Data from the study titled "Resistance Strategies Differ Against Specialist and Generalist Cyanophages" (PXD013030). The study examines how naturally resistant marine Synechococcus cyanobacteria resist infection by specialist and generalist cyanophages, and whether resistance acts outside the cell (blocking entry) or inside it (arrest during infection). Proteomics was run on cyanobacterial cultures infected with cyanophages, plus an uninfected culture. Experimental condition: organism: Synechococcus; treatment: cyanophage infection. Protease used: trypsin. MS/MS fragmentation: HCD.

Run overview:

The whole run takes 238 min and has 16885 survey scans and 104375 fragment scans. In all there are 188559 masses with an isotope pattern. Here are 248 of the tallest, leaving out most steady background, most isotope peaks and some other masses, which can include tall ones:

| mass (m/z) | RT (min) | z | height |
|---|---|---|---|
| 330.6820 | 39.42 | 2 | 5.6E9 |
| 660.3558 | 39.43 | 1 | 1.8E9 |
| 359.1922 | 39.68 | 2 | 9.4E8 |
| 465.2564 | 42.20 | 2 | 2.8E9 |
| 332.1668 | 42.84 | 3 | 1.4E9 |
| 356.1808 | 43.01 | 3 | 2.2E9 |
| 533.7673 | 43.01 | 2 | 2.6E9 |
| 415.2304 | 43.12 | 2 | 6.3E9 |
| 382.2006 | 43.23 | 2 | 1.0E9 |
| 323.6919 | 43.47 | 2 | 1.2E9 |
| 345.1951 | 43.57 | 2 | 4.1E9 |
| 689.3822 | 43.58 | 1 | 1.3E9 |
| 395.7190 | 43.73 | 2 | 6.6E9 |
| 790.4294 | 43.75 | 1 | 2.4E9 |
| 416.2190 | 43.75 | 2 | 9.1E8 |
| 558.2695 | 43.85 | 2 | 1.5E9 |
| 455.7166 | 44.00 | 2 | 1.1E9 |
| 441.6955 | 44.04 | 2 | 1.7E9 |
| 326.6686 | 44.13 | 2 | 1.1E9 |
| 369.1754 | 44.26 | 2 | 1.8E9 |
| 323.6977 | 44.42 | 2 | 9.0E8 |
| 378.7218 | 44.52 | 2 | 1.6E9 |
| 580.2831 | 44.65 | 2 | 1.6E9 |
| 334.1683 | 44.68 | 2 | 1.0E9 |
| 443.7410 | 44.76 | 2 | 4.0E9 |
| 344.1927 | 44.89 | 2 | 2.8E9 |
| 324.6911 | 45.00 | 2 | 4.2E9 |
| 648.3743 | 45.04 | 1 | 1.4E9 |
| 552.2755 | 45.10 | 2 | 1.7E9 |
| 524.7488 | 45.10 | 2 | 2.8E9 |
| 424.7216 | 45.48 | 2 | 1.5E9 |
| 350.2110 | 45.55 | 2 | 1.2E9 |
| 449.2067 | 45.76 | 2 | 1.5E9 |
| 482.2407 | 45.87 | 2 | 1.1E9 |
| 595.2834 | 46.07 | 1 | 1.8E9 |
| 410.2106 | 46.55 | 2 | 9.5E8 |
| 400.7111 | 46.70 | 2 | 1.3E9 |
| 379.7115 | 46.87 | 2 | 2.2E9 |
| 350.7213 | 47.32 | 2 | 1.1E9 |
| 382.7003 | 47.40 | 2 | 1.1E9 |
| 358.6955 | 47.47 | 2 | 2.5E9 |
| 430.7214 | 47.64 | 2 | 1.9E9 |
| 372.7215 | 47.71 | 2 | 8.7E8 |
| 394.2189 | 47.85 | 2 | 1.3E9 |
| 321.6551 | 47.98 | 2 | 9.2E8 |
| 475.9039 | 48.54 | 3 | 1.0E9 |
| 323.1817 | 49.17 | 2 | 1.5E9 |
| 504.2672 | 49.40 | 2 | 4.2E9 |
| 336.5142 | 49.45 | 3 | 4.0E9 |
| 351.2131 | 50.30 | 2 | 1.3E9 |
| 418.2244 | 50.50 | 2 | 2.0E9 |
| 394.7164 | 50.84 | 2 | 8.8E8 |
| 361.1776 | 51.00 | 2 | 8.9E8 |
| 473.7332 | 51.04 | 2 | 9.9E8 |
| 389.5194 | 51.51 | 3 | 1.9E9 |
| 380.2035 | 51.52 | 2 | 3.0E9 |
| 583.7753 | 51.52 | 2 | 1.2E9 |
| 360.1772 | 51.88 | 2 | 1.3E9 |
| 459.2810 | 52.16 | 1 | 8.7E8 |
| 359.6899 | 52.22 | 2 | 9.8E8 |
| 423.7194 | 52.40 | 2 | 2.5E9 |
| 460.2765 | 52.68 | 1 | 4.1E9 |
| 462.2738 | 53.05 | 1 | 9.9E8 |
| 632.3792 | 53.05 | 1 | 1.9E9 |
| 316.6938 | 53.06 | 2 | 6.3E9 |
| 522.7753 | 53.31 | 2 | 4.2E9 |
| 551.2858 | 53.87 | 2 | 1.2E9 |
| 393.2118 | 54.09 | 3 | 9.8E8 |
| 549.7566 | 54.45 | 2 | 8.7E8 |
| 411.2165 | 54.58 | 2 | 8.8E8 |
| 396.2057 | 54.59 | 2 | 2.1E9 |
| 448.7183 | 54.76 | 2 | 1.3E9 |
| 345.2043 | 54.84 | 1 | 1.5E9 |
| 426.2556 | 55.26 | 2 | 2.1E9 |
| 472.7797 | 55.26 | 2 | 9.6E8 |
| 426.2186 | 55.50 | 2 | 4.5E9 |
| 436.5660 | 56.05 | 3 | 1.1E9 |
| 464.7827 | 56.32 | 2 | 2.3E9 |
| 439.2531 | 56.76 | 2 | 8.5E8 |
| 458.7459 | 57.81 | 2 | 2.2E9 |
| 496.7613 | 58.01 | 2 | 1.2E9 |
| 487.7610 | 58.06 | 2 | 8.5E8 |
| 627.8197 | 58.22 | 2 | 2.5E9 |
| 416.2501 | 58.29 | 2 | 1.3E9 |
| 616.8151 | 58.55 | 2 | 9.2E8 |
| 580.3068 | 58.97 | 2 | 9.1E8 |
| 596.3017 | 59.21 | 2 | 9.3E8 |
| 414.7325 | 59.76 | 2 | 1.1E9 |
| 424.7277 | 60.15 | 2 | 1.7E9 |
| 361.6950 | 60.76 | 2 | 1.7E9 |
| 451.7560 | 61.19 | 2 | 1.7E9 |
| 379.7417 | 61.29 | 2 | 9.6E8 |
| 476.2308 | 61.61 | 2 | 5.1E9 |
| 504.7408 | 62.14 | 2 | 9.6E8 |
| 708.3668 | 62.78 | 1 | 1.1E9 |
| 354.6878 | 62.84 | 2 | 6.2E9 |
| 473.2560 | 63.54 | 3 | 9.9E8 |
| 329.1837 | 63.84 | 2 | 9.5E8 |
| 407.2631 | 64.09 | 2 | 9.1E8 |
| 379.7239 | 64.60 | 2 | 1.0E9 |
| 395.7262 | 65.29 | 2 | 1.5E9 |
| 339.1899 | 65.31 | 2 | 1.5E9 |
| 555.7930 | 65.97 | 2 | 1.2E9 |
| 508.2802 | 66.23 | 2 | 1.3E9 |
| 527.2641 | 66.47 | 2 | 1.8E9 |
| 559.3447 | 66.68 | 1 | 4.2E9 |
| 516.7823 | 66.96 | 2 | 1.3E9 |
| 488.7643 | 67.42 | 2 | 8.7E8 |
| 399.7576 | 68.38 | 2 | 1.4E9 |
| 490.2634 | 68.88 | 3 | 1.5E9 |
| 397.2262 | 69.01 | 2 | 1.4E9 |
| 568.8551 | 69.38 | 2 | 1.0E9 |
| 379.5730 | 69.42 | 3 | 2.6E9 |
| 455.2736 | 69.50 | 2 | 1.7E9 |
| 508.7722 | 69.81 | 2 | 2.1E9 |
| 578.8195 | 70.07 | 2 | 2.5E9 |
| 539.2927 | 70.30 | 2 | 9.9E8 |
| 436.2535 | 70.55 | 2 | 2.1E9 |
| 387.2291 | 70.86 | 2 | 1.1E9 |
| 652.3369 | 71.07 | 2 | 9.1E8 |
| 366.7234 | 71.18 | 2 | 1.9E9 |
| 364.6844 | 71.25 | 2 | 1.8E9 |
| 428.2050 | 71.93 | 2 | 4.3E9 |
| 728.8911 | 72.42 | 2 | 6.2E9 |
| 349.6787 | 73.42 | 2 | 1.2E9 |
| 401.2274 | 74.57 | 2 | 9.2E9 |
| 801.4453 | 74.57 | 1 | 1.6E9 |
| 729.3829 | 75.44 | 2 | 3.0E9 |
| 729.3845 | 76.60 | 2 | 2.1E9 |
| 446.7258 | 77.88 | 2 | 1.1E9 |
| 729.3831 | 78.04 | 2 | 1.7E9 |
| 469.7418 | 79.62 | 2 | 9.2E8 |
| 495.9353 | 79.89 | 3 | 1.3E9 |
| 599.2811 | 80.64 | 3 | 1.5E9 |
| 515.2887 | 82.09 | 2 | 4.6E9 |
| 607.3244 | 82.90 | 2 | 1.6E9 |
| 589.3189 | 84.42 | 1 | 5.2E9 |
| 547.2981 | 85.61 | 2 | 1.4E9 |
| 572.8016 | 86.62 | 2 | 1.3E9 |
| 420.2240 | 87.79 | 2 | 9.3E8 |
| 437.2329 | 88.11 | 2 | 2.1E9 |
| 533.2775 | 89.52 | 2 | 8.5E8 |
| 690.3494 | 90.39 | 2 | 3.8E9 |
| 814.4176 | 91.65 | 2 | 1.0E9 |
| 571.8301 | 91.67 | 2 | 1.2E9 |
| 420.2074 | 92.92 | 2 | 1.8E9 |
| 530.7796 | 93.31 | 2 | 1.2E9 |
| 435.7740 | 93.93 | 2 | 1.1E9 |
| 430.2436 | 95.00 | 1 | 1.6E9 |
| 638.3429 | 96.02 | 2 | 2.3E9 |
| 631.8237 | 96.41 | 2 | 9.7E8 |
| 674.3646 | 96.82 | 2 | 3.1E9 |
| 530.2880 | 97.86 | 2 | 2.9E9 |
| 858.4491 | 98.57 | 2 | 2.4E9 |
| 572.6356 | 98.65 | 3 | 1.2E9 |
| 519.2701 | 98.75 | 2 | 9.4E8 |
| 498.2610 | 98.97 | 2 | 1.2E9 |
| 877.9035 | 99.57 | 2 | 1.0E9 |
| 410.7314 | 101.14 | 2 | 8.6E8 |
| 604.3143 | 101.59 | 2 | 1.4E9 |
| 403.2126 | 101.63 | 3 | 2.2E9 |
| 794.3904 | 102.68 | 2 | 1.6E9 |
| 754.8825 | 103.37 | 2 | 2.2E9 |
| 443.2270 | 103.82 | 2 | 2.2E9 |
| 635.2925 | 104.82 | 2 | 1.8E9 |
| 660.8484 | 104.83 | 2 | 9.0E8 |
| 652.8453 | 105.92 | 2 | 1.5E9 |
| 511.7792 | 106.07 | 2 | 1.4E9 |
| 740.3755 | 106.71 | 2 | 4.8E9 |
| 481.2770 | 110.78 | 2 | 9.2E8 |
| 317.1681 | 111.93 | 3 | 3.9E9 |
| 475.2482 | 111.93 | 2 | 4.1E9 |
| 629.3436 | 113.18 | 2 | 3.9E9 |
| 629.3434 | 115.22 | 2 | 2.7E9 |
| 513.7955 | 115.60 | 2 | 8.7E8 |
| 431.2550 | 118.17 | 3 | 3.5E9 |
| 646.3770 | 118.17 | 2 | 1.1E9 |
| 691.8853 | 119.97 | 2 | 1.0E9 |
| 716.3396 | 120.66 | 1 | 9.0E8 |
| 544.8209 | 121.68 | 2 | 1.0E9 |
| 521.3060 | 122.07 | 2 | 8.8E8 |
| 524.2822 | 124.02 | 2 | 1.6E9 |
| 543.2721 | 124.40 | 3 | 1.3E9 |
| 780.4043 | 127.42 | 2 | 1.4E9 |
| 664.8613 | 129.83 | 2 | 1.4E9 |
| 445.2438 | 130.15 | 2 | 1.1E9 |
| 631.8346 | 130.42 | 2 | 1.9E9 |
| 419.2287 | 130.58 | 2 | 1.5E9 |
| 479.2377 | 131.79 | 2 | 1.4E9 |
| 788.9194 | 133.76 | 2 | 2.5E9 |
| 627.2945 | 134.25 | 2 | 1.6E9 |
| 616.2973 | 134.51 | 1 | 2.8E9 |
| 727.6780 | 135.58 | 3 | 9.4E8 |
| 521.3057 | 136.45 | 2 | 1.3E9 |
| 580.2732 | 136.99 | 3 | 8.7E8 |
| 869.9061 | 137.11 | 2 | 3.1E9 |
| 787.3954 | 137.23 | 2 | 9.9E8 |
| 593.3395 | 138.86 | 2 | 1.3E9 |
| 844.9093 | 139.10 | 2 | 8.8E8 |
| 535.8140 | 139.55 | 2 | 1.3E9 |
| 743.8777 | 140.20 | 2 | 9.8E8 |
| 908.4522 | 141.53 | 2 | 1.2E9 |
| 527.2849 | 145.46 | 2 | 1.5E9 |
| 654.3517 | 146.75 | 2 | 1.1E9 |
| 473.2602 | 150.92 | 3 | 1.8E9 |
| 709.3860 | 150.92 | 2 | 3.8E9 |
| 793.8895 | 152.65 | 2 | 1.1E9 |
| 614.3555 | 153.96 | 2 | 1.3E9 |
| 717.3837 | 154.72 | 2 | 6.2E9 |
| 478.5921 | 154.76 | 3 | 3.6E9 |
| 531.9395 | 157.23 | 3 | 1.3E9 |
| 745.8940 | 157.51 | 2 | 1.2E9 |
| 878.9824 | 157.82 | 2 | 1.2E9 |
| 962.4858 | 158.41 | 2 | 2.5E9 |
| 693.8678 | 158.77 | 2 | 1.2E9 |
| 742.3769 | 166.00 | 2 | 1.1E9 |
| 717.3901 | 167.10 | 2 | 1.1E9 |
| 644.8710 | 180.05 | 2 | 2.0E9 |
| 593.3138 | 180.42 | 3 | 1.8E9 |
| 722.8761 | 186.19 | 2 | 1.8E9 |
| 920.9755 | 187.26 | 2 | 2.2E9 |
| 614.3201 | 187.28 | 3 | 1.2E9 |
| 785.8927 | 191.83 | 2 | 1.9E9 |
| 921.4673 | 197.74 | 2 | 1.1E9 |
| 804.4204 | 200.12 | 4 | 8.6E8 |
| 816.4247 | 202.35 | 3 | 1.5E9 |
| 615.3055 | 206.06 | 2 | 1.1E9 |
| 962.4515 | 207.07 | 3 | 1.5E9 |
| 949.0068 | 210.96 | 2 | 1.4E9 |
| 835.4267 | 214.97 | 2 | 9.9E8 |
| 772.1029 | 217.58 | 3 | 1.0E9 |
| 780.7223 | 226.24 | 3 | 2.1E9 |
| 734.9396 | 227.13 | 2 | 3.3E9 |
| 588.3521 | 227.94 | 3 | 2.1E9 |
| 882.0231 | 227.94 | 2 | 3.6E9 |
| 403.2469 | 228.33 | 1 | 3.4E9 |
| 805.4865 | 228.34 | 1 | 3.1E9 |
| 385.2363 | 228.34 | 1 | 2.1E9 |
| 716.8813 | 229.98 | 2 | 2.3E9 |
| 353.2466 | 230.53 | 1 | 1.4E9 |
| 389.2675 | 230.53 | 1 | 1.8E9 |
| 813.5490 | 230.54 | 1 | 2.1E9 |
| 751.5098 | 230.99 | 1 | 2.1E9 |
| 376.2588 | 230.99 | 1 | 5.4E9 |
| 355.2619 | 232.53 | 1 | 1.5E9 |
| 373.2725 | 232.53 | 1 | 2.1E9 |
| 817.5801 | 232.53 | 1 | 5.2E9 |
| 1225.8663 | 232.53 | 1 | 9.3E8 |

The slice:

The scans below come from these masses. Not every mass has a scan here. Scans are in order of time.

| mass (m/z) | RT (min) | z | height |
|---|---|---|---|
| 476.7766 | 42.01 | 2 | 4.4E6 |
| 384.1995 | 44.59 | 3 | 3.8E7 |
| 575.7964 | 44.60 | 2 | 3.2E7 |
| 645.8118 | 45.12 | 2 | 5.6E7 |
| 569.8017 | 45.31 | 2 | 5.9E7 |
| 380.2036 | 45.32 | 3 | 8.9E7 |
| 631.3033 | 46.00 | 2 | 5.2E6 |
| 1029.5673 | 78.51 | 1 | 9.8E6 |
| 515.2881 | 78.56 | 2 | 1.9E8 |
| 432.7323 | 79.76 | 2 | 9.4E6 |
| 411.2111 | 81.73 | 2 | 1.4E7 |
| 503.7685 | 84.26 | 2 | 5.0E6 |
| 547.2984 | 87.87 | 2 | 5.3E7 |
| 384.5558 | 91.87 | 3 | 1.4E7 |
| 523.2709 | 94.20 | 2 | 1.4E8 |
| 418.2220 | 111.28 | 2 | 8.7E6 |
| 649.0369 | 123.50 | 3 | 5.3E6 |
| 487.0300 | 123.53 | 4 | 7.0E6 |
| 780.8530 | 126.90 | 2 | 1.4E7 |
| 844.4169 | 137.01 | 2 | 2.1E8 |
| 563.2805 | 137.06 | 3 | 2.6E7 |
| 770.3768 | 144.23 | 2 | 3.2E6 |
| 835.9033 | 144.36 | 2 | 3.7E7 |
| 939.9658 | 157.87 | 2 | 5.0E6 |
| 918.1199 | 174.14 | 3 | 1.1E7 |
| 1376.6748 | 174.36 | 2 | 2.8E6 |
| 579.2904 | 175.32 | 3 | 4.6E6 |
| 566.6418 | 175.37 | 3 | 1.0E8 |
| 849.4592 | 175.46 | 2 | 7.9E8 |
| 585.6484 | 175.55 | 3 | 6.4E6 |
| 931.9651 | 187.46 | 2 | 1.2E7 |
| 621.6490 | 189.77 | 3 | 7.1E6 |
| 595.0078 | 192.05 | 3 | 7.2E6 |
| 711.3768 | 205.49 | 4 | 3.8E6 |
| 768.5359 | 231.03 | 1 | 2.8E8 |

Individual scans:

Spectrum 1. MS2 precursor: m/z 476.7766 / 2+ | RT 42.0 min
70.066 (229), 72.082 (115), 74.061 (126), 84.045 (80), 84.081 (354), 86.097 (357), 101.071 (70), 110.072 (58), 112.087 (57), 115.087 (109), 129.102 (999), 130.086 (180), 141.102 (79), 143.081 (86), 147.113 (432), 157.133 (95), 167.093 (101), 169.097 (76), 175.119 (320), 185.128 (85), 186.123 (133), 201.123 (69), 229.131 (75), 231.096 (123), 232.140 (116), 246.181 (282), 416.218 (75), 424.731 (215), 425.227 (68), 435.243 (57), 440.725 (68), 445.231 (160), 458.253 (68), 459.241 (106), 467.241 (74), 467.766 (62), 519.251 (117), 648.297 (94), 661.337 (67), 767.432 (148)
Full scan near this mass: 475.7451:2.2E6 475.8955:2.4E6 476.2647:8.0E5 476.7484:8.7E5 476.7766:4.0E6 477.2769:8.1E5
Fragment matches: y1 +K 147.113; y6 767.432; b2 +GK 186.123; y1-H2O 129.102; y1-NH3 130.086; b2-NH3 169.097; p-H2O++ 467.766; imm T 74.061; imm K-NH3 84.081; imm L/I 86.097
Candidate: GKDTYLKK (moderate)

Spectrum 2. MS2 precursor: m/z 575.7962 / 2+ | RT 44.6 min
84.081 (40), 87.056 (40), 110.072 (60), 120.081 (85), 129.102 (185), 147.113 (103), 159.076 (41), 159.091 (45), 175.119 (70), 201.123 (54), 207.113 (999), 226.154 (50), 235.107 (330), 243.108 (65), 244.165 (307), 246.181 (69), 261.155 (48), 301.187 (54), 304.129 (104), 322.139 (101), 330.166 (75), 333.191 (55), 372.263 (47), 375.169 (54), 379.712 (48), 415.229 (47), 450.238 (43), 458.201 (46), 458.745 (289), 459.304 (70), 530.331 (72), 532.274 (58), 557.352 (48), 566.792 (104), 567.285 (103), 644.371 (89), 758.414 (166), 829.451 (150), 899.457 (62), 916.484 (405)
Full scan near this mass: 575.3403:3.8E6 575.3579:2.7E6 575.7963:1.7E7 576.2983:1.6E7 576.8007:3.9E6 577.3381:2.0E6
Fragment matches: y1 +K 147.113; y2 +P 244.165; y3 +K 372.263; y5 +AS 530.331; y6 +N 644.371; y7 +N 758.414; y7++ 379.712; y8 +A 829.451; y8++ 415.229; y9 +S 916.484; y9++ 458.745; y10++ +F 532.274; b2 +SF 235.107; b3 +S 322.139; y1-H2O 129.102; y2-H2O 226.154; y9-NH3 899.457; b3-H2O 304.129; b4-H2O 375.169; a2 207.113; p-H2O++ 566.792; p-NH3++ 567.285; internal SA 159.076; imm K-NH3 84.081; imm N 87.056; imm F 120.081
Candidate: SFSANNASKPK (very strong)

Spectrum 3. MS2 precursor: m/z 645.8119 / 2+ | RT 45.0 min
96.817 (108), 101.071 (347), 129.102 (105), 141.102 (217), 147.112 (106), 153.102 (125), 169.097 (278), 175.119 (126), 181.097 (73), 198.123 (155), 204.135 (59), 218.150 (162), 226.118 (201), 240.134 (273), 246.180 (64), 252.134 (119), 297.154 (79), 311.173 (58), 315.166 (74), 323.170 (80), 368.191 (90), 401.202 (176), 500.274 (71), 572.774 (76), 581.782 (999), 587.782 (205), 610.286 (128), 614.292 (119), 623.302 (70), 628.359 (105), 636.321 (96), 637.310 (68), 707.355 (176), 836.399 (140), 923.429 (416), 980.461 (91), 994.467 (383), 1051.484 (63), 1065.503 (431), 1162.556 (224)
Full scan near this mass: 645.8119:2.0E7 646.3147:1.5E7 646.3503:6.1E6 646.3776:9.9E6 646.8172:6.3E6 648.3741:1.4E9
Fragment matches: y1 +K 147.112; y2 +A 218.150; y6 636.321; y7 +A 707.355; y8 +E 836.399; y9 +S 923.429; y10 +A 994.467; y11 +A 1065.503; y12 +P 1162.556; y12++ 581.782; b2 +(+57.02)-AP 226.118; b3 +A 297.154; b4 +A 368.191; y1-H2O 129.102; y12-H2O++ 572.774; a1 101.071; a2 198.123; internal PA-CO 141.102; internal PA 169.097; internal PAA 240.134
Candidate: (+57.02)-APAASEATTSEAK (moderate)

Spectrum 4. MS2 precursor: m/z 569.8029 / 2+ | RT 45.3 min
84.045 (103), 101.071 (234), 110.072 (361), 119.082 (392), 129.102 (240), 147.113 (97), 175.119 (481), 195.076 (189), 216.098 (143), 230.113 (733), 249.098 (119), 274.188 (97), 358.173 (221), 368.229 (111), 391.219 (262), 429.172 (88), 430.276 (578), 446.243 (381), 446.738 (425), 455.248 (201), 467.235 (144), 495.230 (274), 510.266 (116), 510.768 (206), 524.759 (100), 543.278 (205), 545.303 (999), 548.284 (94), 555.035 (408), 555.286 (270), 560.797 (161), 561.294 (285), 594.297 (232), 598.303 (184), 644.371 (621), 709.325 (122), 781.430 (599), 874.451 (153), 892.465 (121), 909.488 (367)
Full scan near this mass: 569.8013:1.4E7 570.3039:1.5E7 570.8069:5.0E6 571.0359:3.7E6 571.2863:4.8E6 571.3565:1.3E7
Fragment matches: y1 +R 175.119; y2 +V 274.188; y4 +GV 430.276; y5 +N(+0.98) 545.303; y6 +V 644.371; y7 +H 781.430; y7++ 391.219; y8 +Q 909.488; y8++ 455.248; b2 +TQ 230.113; b3 +Q 358.173; b4 +H 495.230; b5 +V 594.297; b6 +N(+0.98) 709.325; y8-NH3 892.465; y8-NH3++ 446.738; y9-NH3++ 510.768; a4 467.235; p-H2O++ 560.797; imm Q-NH3 84.045; imm Q 101.071; imm H 110.072
Candidate: TQQHVN(+0.98)GVVR (very strong)

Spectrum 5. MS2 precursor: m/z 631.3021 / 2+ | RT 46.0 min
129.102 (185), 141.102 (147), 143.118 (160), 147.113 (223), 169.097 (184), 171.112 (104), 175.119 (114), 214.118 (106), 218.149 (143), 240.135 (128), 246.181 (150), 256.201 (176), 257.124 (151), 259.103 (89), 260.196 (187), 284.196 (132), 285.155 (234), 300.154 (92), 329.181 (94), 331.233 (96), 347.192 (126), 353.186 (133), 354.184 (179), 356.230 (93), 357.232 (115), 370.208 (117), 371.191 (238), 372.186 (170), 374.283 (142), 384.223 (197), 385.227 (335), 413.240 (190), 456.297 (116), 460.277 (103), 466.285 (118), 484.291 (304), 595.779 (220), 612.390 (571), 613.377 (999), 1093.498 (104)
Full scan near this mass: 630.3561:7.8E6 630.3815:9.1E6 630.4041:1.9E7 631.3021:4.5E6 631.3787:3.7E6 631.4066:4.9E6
Fragment matches: y1 +K 147.113; y2 +A 218.149; y3 +E 347.192; y7++ 354.184; y11 1093.498; y12++ +P 595.779; b2 +AP 169.097; b3 +A 240.135; y1-H2O 129.102; y3-H2O 329.181; a2 141.102
Candidate: APAAS(+27.99)EATTSEAK (very weak); or APAASEATTS(+27.99)EAK (very weak); or APAASEAT(+27.99)TSEAK (very weak); or APAASEATT(+27.99)SEAK (very weak)
The peaks do not settle the modification site.

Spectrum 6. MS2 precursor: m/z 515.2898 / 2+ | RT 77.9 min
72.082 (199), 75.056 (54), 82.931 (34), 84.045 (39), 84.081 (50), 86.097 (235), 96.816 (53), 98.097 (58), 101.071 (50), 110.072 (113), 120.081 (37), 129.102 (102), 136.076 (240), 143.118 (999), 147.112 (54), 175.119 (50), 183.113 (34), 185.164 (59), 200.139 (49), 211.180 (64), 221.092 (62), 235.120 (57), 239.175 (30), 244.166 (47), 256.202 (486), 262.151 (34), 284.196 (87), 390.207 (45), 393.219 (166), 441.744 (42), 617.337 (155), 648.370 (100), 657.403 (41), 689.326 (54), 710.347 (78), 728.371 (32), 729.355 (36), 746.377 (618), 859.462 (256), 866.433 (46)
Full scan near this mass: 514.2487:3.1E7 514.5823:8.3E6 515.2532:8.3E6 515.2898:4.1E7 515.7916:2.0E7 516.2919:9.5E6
Fragment matches: y1 +R 175.119; y2 +S 262.151; y3 +Q 390.207; y5 +NL 617.337; y6 +E 746.377; y7 +L 859.462; b2 +(+57.02)-IL 284.196; y6-H2O 728.371; y6-NH3 729.355; a1 143.118; a2 256.202; imm E-H2O 84.045; imm L/I 86.097; imm Q 101.071
Candidate: (+57.02)-ILENLQSR (strong)

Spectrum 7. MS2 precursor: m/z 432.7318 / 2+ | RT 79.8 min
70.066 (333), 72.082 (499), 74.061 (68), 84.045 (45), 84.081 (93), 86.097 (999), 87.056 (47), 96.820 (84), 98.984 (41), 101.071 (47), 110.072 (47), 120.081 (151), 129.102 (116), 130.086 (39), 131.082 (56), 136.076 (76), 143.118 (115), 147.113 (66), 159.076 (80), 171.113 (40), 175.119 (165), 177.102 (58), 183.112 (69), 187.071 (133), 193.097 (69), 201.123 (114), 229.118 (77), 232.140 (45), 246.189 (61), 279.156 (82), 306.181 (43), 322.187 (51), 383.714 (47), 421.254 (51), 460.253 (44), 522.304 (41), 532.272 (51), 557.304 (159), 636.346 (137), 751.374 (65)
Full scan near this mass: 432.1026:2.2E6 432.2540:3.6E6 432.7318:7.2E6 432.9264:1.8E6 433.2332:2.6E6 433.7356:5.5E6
Fragment matches: y1 +R 175.119; y2 +F 322.187; y3 +V 421.254; y4 +T 522.304; y5 +N 636.346; y6 +D 751.374; b2 +LD 229.118; a2 201.123; imm V 72.082; imm T 74.061; imm L/I 86.097; imm N 87.056; imm F 120.081
Candidate: LDNTVFR (strong)

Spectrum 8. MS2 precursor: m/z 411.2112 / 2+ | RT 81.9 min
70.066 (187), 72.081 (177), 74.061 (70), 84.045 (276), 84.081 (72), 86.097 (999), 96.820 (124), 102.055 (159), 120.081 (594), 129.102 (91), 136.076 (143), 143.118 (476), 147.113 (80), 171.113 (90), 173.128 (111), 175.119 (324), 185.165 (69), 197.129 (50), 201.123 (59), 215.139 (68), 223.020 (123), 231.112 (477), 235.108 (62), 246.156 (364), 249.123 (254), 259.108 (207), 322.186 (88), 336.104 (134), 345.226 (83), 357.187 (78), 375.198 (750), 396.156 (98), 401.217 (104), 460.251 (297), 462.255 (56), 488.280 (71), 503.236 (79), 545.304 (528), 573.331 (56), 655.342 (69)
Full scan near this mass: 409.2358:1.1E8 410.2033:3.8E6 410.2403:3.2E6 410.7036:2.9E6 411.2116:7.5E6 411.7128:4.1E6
Fragment matches: y1 +R 175.119; y2 +A 246.156; y3 +E 375.198; y4 +I 488.280; y5 +G 545.304; y3-H2O 357.187; b2-H2O 259.108; a1 102.055; a2 249.123; internal GI-CO 143.118; internal GI 171.113; imm E-H2O 84.045; imm L/I 86.097; imm F 120.081
Candidate: EFGIEAR (very strong)

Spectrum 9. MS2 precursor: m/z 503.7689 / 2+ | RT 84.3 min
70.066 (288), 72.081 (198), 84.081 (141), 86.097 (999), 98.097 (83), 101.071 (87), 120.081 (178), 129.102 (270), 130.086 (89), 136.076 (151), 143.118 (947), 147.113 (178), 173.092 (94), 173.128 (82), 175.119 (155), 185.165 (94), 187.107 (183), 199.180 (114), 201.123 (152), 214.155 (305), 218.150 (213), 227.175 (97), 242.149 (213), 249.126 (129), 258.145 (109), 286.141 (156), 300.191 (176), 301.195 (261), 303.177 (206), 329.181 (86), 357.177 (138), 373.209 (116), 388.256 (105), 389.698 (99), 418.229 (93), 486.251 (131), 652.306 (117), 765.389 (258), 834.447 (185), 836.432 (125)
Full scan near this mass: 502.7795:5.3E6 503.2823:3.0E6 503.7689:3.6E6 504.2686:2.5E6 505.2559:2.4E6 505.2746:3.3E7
Fragment matches: no assignments
Candidate: unidentified

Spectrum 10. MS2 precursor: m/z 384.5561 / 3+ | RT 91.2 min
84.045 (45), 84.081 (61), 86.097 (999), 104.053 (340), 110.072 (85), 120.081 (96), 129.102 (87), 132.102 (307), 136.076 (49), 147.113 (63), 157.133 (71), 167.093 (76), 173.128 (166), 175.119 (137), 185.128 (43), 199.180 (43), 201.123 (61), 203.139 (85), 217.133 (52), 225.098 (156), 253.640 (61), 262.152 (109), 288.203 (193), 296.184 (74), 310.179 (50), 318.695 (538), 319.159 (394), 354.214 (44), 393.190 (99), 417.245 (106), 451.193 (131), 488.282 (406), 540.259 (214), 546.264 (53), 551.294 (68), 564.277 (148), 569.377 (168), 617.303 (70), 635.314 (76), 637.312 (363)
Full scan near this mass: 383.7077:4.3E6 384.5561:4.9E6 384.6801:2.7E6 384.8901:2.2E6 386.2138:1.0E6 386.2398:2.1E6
Fragment matches: y1 +R 175.119; y2 +I 288.203; y3 +E 417.245; y4 +A 488.282; b4 551.294; a1 167.093; imm E-H2O 84.045; imm K-NH3 84.081; imm L/I 86.097; imm H 110.072
Candidate: (+57.02)-HKDLIAEIR (very weak); or H(+57.02)KDLIAEIR (very weak); or HK(+57.02)DLIAEIR (very weak); or HKD(+57.02)LIAEIR (very weak)
The peaks do not settle the modification site.

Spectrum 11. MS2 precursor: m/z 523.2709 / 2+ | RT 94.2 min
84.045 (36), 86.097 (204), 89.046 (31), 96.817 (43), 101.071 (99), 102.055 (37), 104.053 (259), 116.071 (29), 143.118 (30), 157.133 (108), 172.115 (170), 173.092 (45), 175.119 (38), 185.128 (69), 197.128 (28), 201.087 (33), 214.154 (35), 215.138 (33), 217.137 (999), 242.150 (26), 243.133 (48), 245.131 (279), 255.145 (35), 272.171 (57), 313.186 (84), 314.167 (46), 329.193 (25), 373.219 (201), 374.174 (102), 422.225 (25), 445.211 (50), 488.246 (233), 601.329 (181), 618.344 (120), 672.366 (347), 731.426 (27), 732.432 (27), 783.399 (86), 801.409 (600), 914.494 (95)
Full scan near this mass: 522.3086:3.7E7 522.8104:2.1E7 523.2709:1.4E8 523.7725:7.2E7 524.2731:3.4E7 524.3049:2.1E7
Fragment matches: y1 +R 175.119; y2 +P 272.171; y3 +T 373.219; y4 +D 488.246; y5 +I 601.329; y6 +A 672.366; y7 +E 801.409; y8 +L 914.494; b2 +ML 245.131; b3 +E 374.174; b4 +A 445.211; y2-NH3 255.145; y7-H2O 783.399; a2 217.137; internal EA-CO 173.092; internal EA 201.087; internal LE-CO 215.138; internal LE 243.133; imm E-H2O 84.045; imm L/I 86.097; imm E 102.055; imm M 104.053
Candidate: MLEAIDTPR (very strong)
Likely co-fragmented peptide: ALQIPVSSTK, 2+, precursor 522.31. Ions: b2 185.128; b3 313.186; y4 422.225; y6 618.344; y7 731.426

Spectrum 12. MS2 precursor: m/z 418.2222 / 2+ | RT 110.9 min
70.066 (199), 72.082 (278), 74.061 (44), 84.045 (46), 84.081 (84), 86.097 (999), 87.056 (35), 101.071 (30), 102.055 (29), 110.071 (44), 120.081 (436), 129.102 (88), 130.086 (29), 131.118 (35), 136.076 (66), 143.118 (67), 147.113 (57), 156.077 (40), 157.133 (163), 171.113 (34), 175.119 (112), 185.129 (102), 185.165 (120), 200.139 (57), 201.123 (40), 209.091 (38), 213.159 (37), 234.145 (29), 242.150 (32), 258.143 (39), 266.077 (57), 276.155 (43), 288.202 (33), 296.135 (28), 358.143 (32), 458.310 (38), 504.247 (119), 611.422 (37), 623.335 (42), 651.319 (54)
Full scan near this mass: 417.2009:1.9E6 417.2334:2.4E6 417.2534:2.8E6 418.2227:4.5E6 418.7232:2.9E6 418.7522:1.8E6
Fragment matches: y1 +K 147.113; y2 +E 276.155; y4 +PM 504.247; y5 +F 651.319; b2 +LA 185.129; y1-H2O 129.102; y1-NH3 130.086; y2-H2O 258.143; a2 157.133; internal PME 358.143; imm P 70.066; imm E-H2O 84.045; imm K-NH3 84.081; imm L/I 86.097; imm E 102.055; imm F 120.081
Candidate: LAFPMEK (strong)

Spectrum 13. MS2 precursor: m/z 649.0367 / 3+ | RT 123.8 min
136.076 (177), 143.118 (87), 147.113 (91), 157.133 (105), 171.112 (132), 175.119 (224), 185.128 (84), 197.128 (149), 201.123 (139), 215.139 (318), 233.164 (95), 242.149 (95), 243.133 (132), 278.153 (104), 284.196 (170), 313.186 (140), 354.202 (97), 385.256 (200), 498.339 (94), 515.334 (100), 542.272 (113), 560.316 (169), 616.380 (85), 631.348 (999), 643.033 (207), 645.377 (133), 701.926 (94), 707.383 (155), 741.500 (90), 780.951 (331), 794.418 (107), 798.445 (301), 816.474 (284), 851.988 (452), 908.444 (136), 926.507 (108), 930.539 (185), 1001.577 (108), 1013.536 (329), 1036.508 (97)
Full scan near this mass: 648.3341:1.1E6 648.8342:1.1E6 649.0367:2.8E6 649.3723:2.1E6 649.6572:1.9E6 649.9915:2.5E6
Fragment matches: y1 +R 175.119; y4 +LQV 515.334; y11++ 645.377; y12++ +I 701.926; y14++ +GT 780.951; y15++ +A 816.474; y16++ +A 851.988; b2 +EL 243.133; b14-NH3++ 707.383; a2 215.139; p-H2O+++ 643.033; internal LAAG 313.186
Candidate: ELAAGTIHRPVVADLQVR (strong)
Likely co-fragmented peptide: IGISQGQDLPLR, 2+, precursor 648.87. Ions: b2 171.112; b3 284.196; y3 385.256; y4 498.339; y7 798.445; y8 926.507; y9 1013.536

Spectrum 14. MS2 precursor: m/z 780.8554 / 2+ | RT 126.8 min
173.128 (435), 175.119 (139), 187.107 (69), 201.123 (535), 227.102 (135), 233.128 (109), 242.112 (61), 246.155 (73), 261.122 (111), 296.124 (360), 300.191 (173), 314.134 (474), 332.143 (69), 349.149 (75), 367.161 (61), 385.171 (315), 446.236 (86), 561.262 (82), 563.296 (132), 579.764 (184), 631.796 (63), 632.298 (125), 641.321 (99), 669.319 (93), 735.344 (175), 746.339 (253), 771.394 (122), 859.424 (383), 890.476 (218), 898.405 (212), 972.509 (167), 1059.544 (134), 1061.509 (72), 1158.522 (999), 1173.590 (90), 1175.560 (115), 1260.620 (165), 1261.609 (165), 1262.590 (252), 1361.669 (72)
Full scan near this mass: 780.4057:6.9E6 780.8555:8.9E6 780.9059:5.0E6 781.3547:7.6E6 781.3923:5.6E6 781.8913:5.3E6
Fragment matches: y1 +R 175.119; y5 563.296; y7 +GD 735.344; y8 +Y 898.405; y10 +PY 1158.522; y10++ 579.764; b3 +(+42.01)-TTS 332.143; b2-H2O 227.102; b3-H2O 314.134; b4-H2O 385.171
Candidate: (+42.01)-TTSAPYYGDSAVMR (strong)
Likely co-fragmented peptide: SIVSNSIINADAEAR, 2+, precursor 780.40. Ions: b2 201.123; y2 246.155; b3 300.191; y4 446.236; y5 561.262; y6 632.298; y7 746.339; y8 859.424; y9 972.509; y10 1059.544; y11 1173.590; y12 1260.620

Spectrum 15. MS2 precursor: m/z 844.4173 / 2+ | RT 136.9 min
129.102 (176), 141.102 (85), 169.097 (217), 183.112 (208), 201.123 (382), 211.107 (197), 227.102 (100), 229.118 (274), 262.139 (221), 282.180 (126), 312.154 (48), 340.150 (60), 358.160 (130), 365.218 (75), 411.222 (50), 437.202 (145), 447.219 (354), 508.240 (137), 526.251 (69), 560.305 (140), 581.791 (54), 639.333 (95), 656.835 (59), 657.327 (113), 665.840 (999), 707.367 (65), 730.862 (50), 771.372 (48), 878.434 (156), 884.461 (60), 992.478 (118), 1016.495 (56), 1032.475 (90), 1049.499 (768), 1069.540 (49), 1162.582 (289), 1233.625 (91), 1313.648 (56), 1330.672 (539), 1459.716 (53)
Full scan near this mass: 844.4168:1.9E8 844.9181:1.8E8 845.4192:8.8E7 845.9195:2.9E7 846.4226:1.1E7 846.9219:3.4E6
Fragment matches: y2 +KD 262.139; y4 +GQ 447.219; y5 +L 560.305; y6 +F 707.367; y8 +GN 878.434; y9 +N 992.478; y10 +G 1049.499; y11 +L 1162.582; y11++ 581.791; y12 +A 1233.625; y13 +P 1330.672; y13++ 665.840; y14 +E 1459.716; b2 +EV 229.118; b3 +E 358.160; b5 +PA 526.251; b6 +L 639.333; y10-NH3 1032.475; y13-NH3 1313.648; y13-H2O++ 656.835; y13-NH3++ 657.327; b2-H2O 211.107; b3-H2O 340.150; b4-H2O 437.202; b5-H2O 508.240; a2 201.123; internal PA-CO 141.102; internal PA 169.097; internal EP 227.102; internal PAL 282.180; internal EPAL 411.222
Candidate: EVEPALGNGNFLGQKD (very strong)

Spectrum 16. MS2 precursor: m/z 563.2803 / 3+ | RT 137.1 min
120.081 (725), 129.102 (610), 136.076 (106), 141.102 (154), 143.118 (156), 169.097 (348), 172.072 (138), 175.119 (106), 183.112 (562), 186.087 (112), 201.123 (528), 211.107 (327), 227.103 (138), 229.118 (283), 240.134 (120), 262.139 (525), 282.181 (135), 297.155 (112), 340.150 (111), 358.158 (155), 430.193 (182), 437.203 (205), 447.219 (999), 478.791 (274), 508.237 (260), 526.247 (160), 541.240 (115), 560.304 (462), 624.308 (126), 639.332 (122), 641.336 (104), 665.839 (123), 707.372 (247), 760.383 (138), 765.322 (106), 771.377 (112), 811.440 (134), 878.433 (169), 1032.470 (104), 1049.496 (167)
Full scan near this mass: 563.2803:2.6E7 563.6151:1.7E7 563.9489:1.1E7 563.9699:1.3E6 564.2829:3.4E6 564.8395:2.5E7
Same neutral mass as scan 15, at another charge and at about the same time. Shared peaks include scan 15's b6, y2, y4, y5, y6, y8, y10 and y13++.
Fragment matches: y2 +KD 262.139; y4 +GQ 447.219; y5 +L 560.304; y6 +F 707.372; y8 +GN 878.433; y10 +GN 1049.496; y13++ +PAL 665.839; b2 +EV 229.118; b3 +E 358.158; b5 +PA 526.247; b6 +L 639.332; y4-NH3 430.193; y10-NH3 1032.470; y15-NH3++ 771.377; b2-H2O 211.107; b3-H2O 340.150; b4-H2O 437.203; b5-H2O 508.237; a2 201.123; internal PA-CO 141.102; internal PA 169.097; internal GN 172.072; internal GQ 186.087; internal EP 227.103; internal PAL 282.181; imm F 120.081
Candidate: EVEPALGNGNFLGQKD (very strong)

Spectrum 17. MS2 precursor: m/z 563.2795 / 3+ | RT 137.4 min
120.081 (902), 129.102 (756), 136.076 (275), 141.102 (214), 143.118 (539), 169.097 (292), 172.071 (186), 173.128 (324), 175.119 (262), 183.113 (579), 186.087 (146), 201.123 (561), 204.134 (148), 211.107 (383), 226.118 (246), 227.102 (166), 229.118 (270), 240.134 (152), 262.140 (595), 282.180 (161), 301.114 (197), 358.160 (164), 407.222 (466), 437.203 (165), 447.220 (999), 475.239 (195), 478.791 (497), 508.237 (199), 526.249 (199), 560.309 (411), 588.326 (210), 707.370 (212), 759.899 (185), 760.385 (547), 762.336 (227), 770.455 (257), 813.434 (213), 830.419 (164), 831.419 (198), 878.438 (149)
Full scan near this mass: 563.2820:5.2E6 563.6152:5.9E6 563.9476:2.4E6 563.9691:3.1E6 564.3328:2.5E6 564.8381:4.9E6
The same precursor as scan 16 and at about the same time. Shared peaks include that scan's b2, b3, b5, y2, y4, y5, y6 and y8.
Fragment matches: y2 +KD 262.140; y4 +GQ 447.220; y5 +L 560.309; y6 +F 707.370; y8 +GN 878.438; b2 +EV 229.118; b3 +E 358.160; b5 +PA 526.249; b2-H2O 211.107; b4-H2O 437.203; b5-H2O 508.237; a2 201.123; internal PA-CO 141.102; internal PA 169.097; internal GN 172.071; internal GQ 186.087; internal EP 227.102; internal PAL 282.180; imm F 120.081
Candidate: EVEPALGNGNFLGQKD (very strong)

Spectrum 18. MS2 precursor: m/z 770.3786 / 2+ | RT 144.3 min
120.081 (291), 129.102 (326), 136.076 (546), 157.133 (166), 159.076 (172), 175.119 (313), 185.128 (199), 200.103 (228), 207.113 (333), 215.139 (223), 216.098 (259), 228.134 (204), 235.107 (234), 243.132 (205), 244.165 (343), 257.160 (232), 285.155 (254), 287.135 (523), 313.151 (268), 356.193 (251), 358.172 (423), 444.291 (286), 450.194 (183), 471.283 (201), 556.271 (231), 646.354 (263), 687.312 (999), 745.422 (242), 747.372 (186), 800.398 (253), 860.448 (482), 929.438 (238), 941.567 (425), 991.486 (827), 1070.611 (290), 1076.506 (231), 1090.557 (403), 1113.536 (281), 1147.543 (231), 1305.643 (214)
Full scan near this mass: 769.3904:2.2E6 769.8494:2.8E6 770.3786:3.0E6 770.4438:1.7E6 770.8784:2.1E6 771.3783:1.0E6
Fragment matches: y1 +R 175.119; y4 +GVL 444.291; y6 +SD 646.354; y7 +V 745.422; y8 +D 860.448; y9 +M 991.486; y10 +V 1090.557; y13 +SGA 1305.643; b2 +AY 235.107; b5 +SGA 450.194; a2 207.113; internal SGA 216.098; internal GAV 228.134; imm Y 136.076
Candidate: AYSGAVMDVSDGVLR (very strong)

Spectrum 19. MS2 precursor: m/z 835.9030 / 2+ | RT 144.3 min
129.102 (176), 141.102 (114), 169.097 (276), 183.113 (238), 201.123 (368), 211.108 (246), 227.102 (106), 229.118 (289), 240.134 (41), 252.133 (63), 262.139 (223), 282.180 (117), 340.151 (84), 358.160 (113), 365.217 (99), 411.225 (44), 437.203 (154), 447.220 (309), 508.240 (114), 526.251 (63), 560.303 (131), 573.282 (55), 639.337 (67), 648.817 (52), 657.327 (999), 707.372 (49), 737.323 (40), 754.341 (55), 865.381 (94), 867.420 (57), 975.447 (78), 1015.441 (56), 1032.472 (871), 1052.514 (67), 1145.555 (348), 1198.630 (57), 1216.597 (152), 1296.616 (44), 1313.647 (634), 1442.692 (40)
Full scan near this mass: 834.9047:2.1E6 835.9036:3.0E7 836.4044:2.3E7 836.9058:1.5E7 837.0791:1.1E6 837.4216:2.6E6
Relative to scan 17, this peptide measures about 17.03 Da lighter. Recurring here: scan 17's b2, b3, b5, y2, y4, y5 and y6.
Fragment matches: y2 +KD 262.139; y4 +GQ 447.220; y5 +L 560.303; y6 +F 707.372; y9 +NGN(-17.03) 975.447; y10 +G 1032.472; y11 +L 1145.555; y11++ 573.282; y12 +A 1216.597; y13 +P 1313.647; y13++ 657.327; y14 +E 1442.692; b2 +EV 229.118; b3 +E 358.160; b5 +PA 526.251; b6 +L 639.337; b9 +GNG 867.420; y10-NH3 1015.441; y13-NH3 1296.616; y13-NH3++ 648.817; b2-H2O 211.108; b3-H2O 340.151; b4-H2O 437.203; b5-H2O 508.240; a2 201.123; internal PA-CO 141.102; internal PA 169.097; internal EP 227.102; internal PAL 282.180; internal EPAL 411.225
Candidate: EVEPALGNGN(-17.03)FLGQKD (weak); or EVEPALGN(-17.03)GNFLGQKD (very weak)
The peaks do not settle the modification site.

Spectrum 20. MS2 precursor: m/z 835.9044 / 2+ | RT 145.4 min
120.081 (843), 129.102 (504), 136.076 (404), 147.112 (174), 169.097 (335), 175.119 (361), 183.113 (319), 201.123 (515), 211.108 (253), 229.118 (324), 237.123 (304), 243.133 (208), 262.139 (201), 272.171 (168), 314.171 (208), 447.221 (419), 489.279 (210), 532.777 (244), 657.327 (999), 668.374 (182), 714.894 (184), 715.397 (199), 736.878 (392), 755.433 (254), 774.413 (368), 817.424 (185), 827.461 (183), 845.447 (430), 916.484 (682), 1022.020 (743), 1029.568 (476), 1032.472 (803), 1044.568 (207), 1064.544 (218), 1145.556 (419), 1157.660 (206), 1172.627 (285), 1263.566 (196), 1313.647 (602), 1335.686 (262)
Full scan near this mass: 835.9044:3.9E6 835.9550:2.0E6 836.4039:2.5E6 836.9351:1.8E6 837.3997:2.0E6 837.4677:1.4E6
Fragment matches: y2 +KD 262.139; y4 +GQ 447.221; y10 1032.472; y11 +L 1145.556; y13 +PA 1313.647; y13++ 657.327; b2 +EV 229.118; b2-H2O 211.108; a2 201.123; imm F 120.081
Candidate: EVEPALGNGN(-17.03)FLGQKD (very weak); or EVEPALGN(-17.03)GNFLGQKD (very weak)
The peaks do not settle the modification site.

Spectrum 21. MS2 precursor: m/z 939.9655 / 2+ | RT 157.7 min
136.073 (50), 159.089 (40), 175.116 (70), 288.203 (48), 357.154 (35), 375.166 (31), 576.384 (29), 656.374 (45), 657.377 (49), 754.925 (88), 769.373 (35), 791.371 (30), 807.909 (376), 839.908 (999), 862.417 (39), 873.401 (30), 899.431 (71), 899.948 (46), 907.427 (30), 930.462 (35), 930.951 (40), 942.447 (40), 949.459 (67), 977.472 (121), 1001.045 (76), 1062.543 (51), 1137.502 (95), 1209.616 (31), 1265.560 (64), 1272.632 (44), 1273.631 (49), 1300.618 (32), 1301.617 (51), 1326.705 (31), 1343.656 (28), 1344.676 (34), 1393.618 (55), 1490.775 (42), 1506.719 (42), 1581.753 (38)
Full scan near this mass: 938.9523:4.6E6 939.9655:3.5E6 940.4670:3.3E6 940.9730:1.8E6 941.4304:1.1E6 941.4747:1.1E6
Fragment matches: y1 +R 175.116; y8 862.417; y9 +S 949.459; y10 +L 1062.543; y11 +F 1209.616; y14 +PM(+15.99)Q 1581.753; y14++ 791.371; y15++ +P 839.908; b8 930.462; y15-CH4SO++ 807.909; p-H2O++ 930.951
Candidate: LSPPM(+15.99)QFLSGSVEESVR (strong)

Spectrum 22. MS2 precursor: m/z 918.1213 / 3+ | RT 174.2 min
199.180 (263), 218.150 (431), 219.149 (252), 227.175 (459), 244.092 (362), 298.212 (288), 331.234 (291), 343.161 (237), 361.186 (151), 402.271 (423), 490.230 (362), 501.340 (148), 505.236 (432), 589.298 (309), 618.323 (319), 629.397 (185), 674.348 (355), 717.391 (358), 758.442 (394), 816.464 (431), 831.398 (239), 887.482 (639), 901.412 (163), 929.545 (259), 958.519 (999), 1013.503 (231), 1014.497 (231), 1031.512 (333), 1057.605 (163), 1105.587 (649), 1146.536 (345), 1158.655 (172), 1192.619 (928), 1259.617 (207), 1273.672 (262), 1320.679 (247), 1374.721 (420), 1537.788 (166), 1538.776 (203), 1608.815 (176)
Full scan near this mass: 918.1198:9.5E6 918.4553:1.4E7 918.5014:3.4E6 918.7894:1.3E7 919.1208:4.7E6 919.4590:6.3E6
Fragment matches: y2 +AK 218.150; y3 +L 331.234; y4 +A 402.271; y5 +V 501.340; y6 +Q 629.397; y7 +E 758.442; y8 +E 887.482; y9 +A 958.519; y10 +F 1105.587; y11 +S 1192.619; y12 +Q 1320.679; b3 +FVN 361.186; b4 +E 490.230; b5 +V 589.298; b7 +NQ 831.398; b9 +SI 1031.512; b8-NH3 901.412; b9-H2O 1013.503; b9-NH3 1014.497; a2 219.149; internal NE 244.092; internal VNE 343.161
Candidate: FVNEVNQSISADQQSFAEEQVALAK (very strong)

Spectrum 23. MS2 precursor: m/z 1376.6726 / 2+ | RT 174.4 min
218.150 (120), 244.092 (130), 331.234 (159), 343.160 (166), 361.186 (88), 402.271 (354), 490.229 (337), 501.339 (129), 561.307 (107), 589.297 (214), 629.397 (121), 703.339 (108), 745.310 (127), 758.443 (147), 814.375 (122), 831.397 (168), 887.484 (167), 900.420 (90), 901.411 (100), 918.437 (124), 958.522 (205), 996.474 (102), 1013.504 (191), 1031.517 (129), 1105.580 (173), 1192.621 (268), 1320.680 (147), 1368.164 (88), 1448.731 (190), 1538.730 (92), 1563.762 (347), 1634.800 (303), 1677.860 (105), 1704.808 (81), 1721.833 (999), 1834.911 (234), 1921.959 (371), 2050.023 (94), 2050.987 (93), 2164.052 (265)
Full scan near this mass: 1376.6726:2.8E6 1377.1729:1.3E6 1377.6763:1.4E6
The same neutral mass as scan 22, at another charge and at about the same time. Shared peaks include that scan's y5, y6, y7, y8, y9, y10, y11 and y12.
Fragment matches: y2 +AK 218.150; y3 +L 331.234; y4 +A 402.271; y5 +V 501.339; y6 +Q 629.397; y7 +E 758.443; y8 +E 887.484; y9 +A 958.522; y10 +F 1105.580; y11 +S 1192.621; y12 +Q 1320.680; y13 +Q 1448.731; y14 +D 1563.762; y15 +A 1634.800; y16 +S 1721.833; y17 +I 1834.911; y18 +S 1921.959; y19 +Q 2050.023; y20 +N 2164.052; b3 +FVN 361.186; b4 +E 490.229; b5 +V 589.297; b6 +N 703.339; b7 +Q 831.397; b8 +S 918.437; b9 +I 1031.517; y16-NH3 1704.808; b7-NH3 814.375; b8-H2O 900.420; b8-NH3 901.411; b9-H2O 1013.504; p-NH3++ 1368.164; internal NE 244.092; internal VNE 343.160
Candidate: FVNEVNQSISADQQSFAEEQVALAK (very strong)

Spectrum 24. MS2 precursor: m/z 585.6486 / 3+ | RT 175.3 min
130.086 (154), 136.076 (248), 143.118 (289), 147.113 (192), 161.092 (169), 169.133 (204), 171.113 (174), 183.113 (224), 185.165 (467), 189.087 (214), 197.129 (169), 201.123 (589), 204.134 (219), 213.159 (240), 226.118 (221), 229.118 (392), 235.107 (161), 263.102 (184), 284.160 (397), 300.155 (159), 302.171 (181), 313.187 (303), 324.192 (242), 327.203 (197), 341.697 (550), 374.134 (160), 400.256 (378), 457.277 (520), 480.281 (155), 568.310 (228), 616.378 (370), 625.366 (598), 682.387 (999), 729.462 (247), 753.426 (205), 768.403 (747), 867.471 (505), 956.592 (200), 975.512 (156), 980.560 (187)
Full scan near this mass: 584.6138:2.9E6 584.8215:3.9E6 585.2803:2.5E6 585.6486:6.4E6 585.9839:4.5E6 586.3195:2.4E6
Fragment matches: no assignments
Candidate: unidentified

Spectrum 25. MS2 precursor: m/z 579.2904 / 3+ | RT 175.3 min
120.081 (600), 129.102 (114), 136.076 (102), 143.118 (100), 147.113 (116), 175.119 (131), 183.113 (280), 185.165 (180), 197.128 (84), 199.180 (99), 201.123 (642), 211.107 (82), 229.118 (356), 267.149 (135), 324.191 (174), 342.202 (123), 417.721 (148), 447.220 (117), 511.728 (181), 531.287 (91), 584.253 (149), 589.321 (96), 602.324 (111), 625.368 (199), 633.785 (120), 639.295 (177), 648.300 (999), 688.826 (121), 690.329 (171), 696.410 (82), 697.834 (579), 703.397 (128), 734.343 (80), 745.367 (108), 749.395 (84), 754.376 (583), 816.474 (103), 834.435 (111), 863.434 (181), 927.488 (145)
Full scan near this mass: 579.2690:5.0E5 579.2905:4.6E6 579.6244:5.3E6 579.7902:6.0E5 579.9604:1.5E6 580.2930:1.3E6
Fragment matches: y1 +K 147.113; y6 625.368; y7 +A 696.410; y12++ 648.300; y13++ +V 697.834; y14++ +L 754.376; b2 +EV 229.118; b3 +L 342.202; y1-H2O 129.102; y12-H2O++ 639.295; y13-H2O++ 688.826; y14-H2O++ 745.367; b2-H2O 211.107; b3-H2O 324.191; a2 201.123; internal PV 197.128; internal GIEF 447.220; imm F 120.081
Candidate: EVLVGIEFDAPQGPVK, carrying a calcium ion in place of two protons (+37.947 Da) at an undetermined site (weak)

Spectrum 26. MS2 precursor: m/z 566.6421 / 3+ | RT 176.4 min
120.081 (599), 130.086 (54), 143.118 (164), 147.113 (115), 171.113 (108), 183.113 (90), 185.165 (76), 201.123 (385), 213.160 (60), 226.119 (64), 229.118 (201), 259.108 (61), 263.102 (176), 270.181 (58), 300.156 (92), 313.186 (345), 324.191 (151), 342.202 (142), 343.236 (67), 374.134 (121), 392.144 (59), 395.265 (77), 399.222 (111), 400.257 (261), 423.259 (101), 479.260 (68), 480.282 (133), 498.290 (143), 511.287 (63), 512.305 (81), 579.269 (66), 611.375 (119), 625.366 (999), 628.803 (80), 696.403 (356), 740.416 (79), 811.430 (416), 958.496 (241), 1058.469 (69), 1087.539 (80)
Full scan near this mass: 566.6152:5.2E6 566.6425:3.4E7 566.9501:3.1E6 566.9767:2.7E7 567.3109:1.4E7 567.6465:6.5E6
Fragment matches: y1 +K 147.113; y3 +PV 343.236; y4 +G 400.257; y6 +PQ 625.366; y6++ 313.186; y7 +A 696.403; y8 +D 811.430; y9 +F 958.496; y10 +E 1087.539; b2 +EV 229.118; b3 +L 342.202; b5 +VG 498.290; b6 +I 611.375; b7 +E 740.416; y1-NH3 130.086; y5-NH3 511.287; b3-H2O 324.191; b4-H2O 423.259; b5-H2O 480.282; a2 201.123; internal GI-CO 143.118; internal GI 171.113; internal VL-CO 185.165; internal VL 213.160; internal PQ 226.119; internal FD 263.102; internal LVG 270.181; internal GIE 300.156; internal EFD-H2O 374.134; internal EFD 392.144; internal VGIE 399.222; internal PQGPV 479.260; imm F 120.081
Candidate: EVLVGIEFDAPQGPVK (very strong)

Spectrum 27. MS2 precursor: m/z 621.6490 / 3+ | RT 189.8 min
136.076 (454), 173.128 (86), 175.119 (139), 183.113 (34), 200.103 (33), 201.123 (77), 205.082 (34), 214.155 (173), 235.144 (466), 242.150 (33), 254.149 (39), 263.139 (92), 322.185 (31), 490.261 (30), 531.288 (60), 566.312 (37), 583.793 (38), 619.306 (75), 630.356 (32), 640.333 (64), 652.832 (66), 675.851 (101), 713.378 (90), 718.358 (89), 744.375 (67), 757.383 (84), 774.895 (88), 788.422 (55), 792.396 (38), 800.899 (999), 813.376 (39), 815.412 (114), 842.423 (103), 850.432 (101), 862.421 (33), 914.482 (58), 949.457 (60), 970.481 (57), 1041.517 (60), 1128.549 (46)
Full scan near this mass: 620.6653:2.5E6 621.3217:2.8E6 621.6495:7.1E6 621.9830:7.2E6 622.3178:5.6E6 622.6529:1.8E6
Compared with scan 21, the neutral mass is about 15.99 Da lighter. Shared peaks include that scan's y1, y8 and y9. Moved by the same mass: that scan's b8 to 914.482.
Fragment matches: y1 +R 175.119; y4 +ESV 490.261; y5 +E 619.306; y8 +GSV 862.421; y9 +S 949.457; b2 +LS 201.123; b8 914.482; b2-H2O 183.113; b11-NH3 1128.549; a2 173.128
Candidate: LSPPMQFLSGSVEESVR (strong)

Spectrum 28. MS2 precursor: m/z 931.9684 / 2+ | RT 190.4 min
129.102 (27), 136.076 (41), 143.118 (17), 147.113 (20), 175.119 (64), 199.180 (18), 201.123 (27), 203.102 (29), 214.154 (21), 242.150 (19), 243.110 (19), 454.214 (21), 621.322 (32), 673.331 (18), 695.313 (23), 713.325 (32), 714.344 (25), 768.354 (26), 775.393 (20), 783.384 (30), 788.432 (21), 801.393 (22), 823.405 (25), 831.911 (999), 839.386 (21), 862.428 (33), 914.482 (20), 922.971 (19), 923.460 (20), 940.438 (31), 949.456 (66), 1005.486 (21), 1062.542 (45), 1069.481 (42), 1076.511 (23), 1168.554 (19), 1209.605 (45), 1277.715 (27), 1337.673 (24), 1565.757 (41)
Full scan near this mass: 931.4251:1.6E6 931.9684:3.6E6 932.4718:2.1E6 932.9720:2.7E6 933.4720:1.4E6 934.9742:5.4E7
Same neutral mass as scan 27, in a different charge state. The peaks in common include that scan's b2, b8, y1, y8 and y9.
Fragment matches: y1 +R 175.119; y8 862.428; y9 +S 949.456; y10 +L 1062.542; y11 +F 1209.605; y12 +Q 1337.673; y14 +PM 1565.757; y14++ 783.384; y15++ +P 831.911; b2 +LS 201.123; b7 801.393; b8 +L 914.482; y15-NH3++ 823.405; p-H2O++ 922.971; p-NH3++ 923.460; internal PPMQ 454.214
Candidate: LSPPMQFLSGSVEESVR (very strong)

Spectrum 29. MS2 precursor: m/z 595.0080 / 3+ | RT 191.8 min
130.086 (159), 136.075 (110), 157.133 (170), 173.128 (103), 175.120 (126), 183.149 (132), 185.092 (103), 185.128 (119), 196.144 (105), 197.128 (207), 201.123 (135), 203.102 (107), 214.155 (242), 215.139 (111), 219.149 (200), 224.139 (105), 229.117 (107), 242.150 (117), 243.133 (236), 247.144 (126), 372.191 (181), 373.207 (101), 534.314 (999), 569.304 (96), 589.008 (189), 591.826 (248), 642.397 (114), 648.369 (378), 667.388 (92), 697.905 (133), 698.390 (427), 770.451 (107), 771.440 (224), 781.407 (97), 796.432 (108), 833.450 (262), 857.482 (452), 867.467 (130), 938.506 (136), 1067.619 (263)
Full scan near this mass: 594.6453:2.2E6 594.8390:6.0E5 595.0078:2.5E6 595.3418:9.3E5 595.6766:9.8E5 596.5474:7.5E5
Fragment matches: y3 +PEK 373.207; y5 +IR 642.397; y6 +Q 770.451; y7 +S 857.482; y9 +PL 1067.619; y9++ 534.314; y10++ +D 591.826; y11++ +L 648.369; y12++ +V 697.905; y13++ +F 771.440; b2 +QL 242.150; y1-NH3 130.086; b2-H2O 224.139; b3-NH3 372.191; b6-H2O 698.390; b7-NH3 796.432; a2 214.155; p-H2O+++ 589.008; internal LS-CO 173.128; internal LS 201.123; internal FV-CO 219.149; internal LD 229.117; internal FV 247.144
Candidate: QLFVLDPLSQIRPEK (very strong)

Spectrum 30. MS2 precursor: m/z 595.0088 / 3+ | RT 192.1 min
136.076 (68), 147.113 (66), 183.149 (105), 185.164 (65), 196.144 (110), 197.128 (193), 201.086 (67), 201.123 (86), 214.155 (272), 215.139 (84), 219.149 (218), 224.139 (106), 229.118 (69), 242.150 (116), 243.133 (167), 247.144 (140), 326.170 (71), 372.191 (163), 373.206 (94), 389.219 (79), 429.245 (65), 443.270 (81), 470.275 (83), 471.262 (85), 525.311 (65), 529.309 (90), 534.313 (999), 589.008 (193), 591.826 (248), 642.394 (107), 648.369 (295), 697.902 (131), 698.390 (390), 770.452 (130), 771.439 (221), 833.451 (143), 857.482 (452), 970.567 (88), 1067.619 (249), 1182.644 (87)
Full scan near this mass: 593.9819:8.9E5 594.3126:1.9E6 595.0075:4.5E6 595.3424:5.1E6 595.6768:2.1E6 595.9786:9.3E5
Same precursor as scan 29 and at about the same time. Shared peaks include that scan's y6, y7, y9, y9++, y10++, y11++, y12++ and y13++.
Fragment matches: y1 +K 147.113; y3 +PE 373.206; y4 +R 529.309; y5 +I 642.394; y6 +Q 770.452; y7 +S 857.482; y7++ 429.245; y8 +L 970.567; y9 +P 1067.619; y9++ 534.313; y10 +D 1182.644; y10++ 591.826; y11++ +L 648.369; y12++ +V 697.902; y13++ +F 771.439; b2 +QL 242.150; b3 +F 389.219; y9-H2O++ 525.311; b2-H2O 224.139; b3-NH3 372.191; b4-H2O 470.275; b4-NH3 471.262; b6-H2O 698.390; a2 214.155; p-H2O+++ 589.008; internal LS 201.123; internal FV-CO 219.149; internal LD 229.118; internal FV 247.144; internal LDP 326.170
Candidate: QLFVLDPLSQIRPEK (very strong)

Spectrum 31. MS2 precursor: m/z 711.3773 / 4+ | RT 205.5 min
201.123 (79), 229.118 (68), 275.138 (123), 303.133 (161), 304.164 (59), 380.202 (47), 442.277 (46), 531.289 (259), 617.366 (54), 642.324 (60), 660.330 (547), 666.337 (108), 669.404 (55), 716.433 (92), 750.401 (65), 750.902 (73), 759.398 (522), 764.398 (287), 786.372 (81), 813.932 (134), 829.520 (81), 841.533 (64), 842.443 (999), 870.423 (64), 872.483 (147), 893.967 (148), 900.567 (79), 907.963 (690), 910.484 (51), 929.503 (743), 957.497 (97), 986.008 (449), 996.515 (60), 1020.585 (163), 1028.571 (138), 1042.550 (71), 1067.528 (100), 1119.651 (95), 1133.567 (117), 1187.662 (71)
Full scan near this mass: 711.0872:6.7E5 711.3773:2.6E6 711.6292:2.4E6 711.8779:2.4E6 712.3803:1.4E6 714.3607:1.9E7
Fragment matches: y2 +ER 304.164; y4 +NI 531.289; y5 +E 660.330; y6 +V 759.398; y6++ 380.202; y7 +L 872.483; y8 +G 929.503; y9 +V 1028.571; b7 786.372; b9 +PI 996.515; b10 +H 1133.567; b12++ +PT 666.337; b14++ +PV 764.398; b15++ +V 813.932; b16++ +G 842.443; b17++ +M 907.963; b18++ +V 957.497; b19++ +G 986.008; b20++ +L 1042.550; y5-H2O 642.324; internal VE-CO 201.123; internal VE 229.118
Candidate: RDDGTLQPIHPTPVVGMVGLVENIER (very strong)

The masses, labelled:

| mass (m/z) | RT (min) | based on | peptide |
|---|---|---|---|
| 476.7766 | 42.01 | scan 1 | GKDTYLKK (uncertain) |
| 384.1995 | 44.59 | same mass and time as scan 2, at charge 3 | SFSANNASKPK |
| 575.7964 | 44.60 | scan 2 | SFSANNASKPK |
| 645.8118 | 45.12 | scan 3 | (+57.02)-APAASEATTSEAK (uncertain) |
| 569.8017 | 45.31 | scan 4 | TQQHVN(+0.98)GVVR |
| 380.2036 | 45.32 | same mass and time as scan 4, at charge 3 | TQQHVN(+0.98)GVVR |
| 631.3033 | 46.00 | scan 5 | APAAS(+27.99)EATTSEAK (site uncertain) |
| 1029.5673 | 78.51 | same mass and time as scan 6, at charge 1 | (+57.02)-ILENLQSR |
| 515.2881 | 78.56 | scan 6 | (+57.02)-ILENLQSR |
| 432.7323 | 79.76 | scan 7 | LDNTVFR |
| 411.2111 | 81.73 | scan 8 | EFGIEAR |
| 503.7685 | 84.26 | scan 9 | no label |
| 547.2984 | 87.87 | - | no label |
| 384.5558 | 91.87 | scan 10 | (+57.02)-HKDLIAEIR (only a guess) |
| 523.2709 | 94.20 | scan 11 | MLEAIDTPR |
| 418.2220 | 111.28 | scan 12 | LAFPMEK |
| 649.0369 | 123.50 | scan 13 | ELAAGTIHRPVVADLQVR |
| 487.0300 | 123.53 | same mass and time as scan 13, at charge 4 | ELAAGTIHRPVVADLQVR |
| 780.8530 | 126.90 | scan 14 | (+42.01)-TTSAPYYGDSAVMR |
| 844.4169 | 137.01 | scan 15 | EVEPALGNGNFLGQKD |
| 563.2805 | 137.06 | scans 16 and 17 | EVEPALGNGNFLGQKD |
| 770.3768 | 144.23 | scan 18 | AYSGAVMDVSDGVLR |
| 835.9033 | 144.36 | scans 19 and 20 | EVEPALGNGN(-17.03)FLGQKD (uncertain) |
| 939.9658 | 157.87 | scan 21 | LSPPM(+15.99)QFLSGSVEESVR |
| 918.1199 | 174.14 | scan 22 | FVNEVNQSISADQQSFAEEQVALAK |
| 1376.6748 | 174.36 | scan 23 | FVNEVNQSISADQQSFAEEQVALAK |
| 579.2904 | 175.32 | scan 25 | EVLVGIEFDAPQGPVK and a calcium ion in place of two protons (+37.947 Da), position not fixed by the fragments (only a guess) |
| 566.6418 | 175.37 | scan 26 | EVLVGIEFDAPQGPVK |
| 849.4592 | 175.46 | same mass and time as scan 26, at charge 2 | EVLVGIEFDAPQGPVK |
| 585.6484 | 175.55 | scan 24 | no label |
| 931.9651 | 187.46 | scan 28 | LSPPMQFLSGSVEESVR |
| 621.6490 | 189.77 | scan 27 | LSPPMQFLSGSVEESVR |
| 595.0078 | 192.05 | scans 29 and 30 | QLFVLDPLSQIRPEK |
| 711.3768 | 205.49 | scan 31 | RDDGTLQPIHPTPVVGMVGLVENIER |
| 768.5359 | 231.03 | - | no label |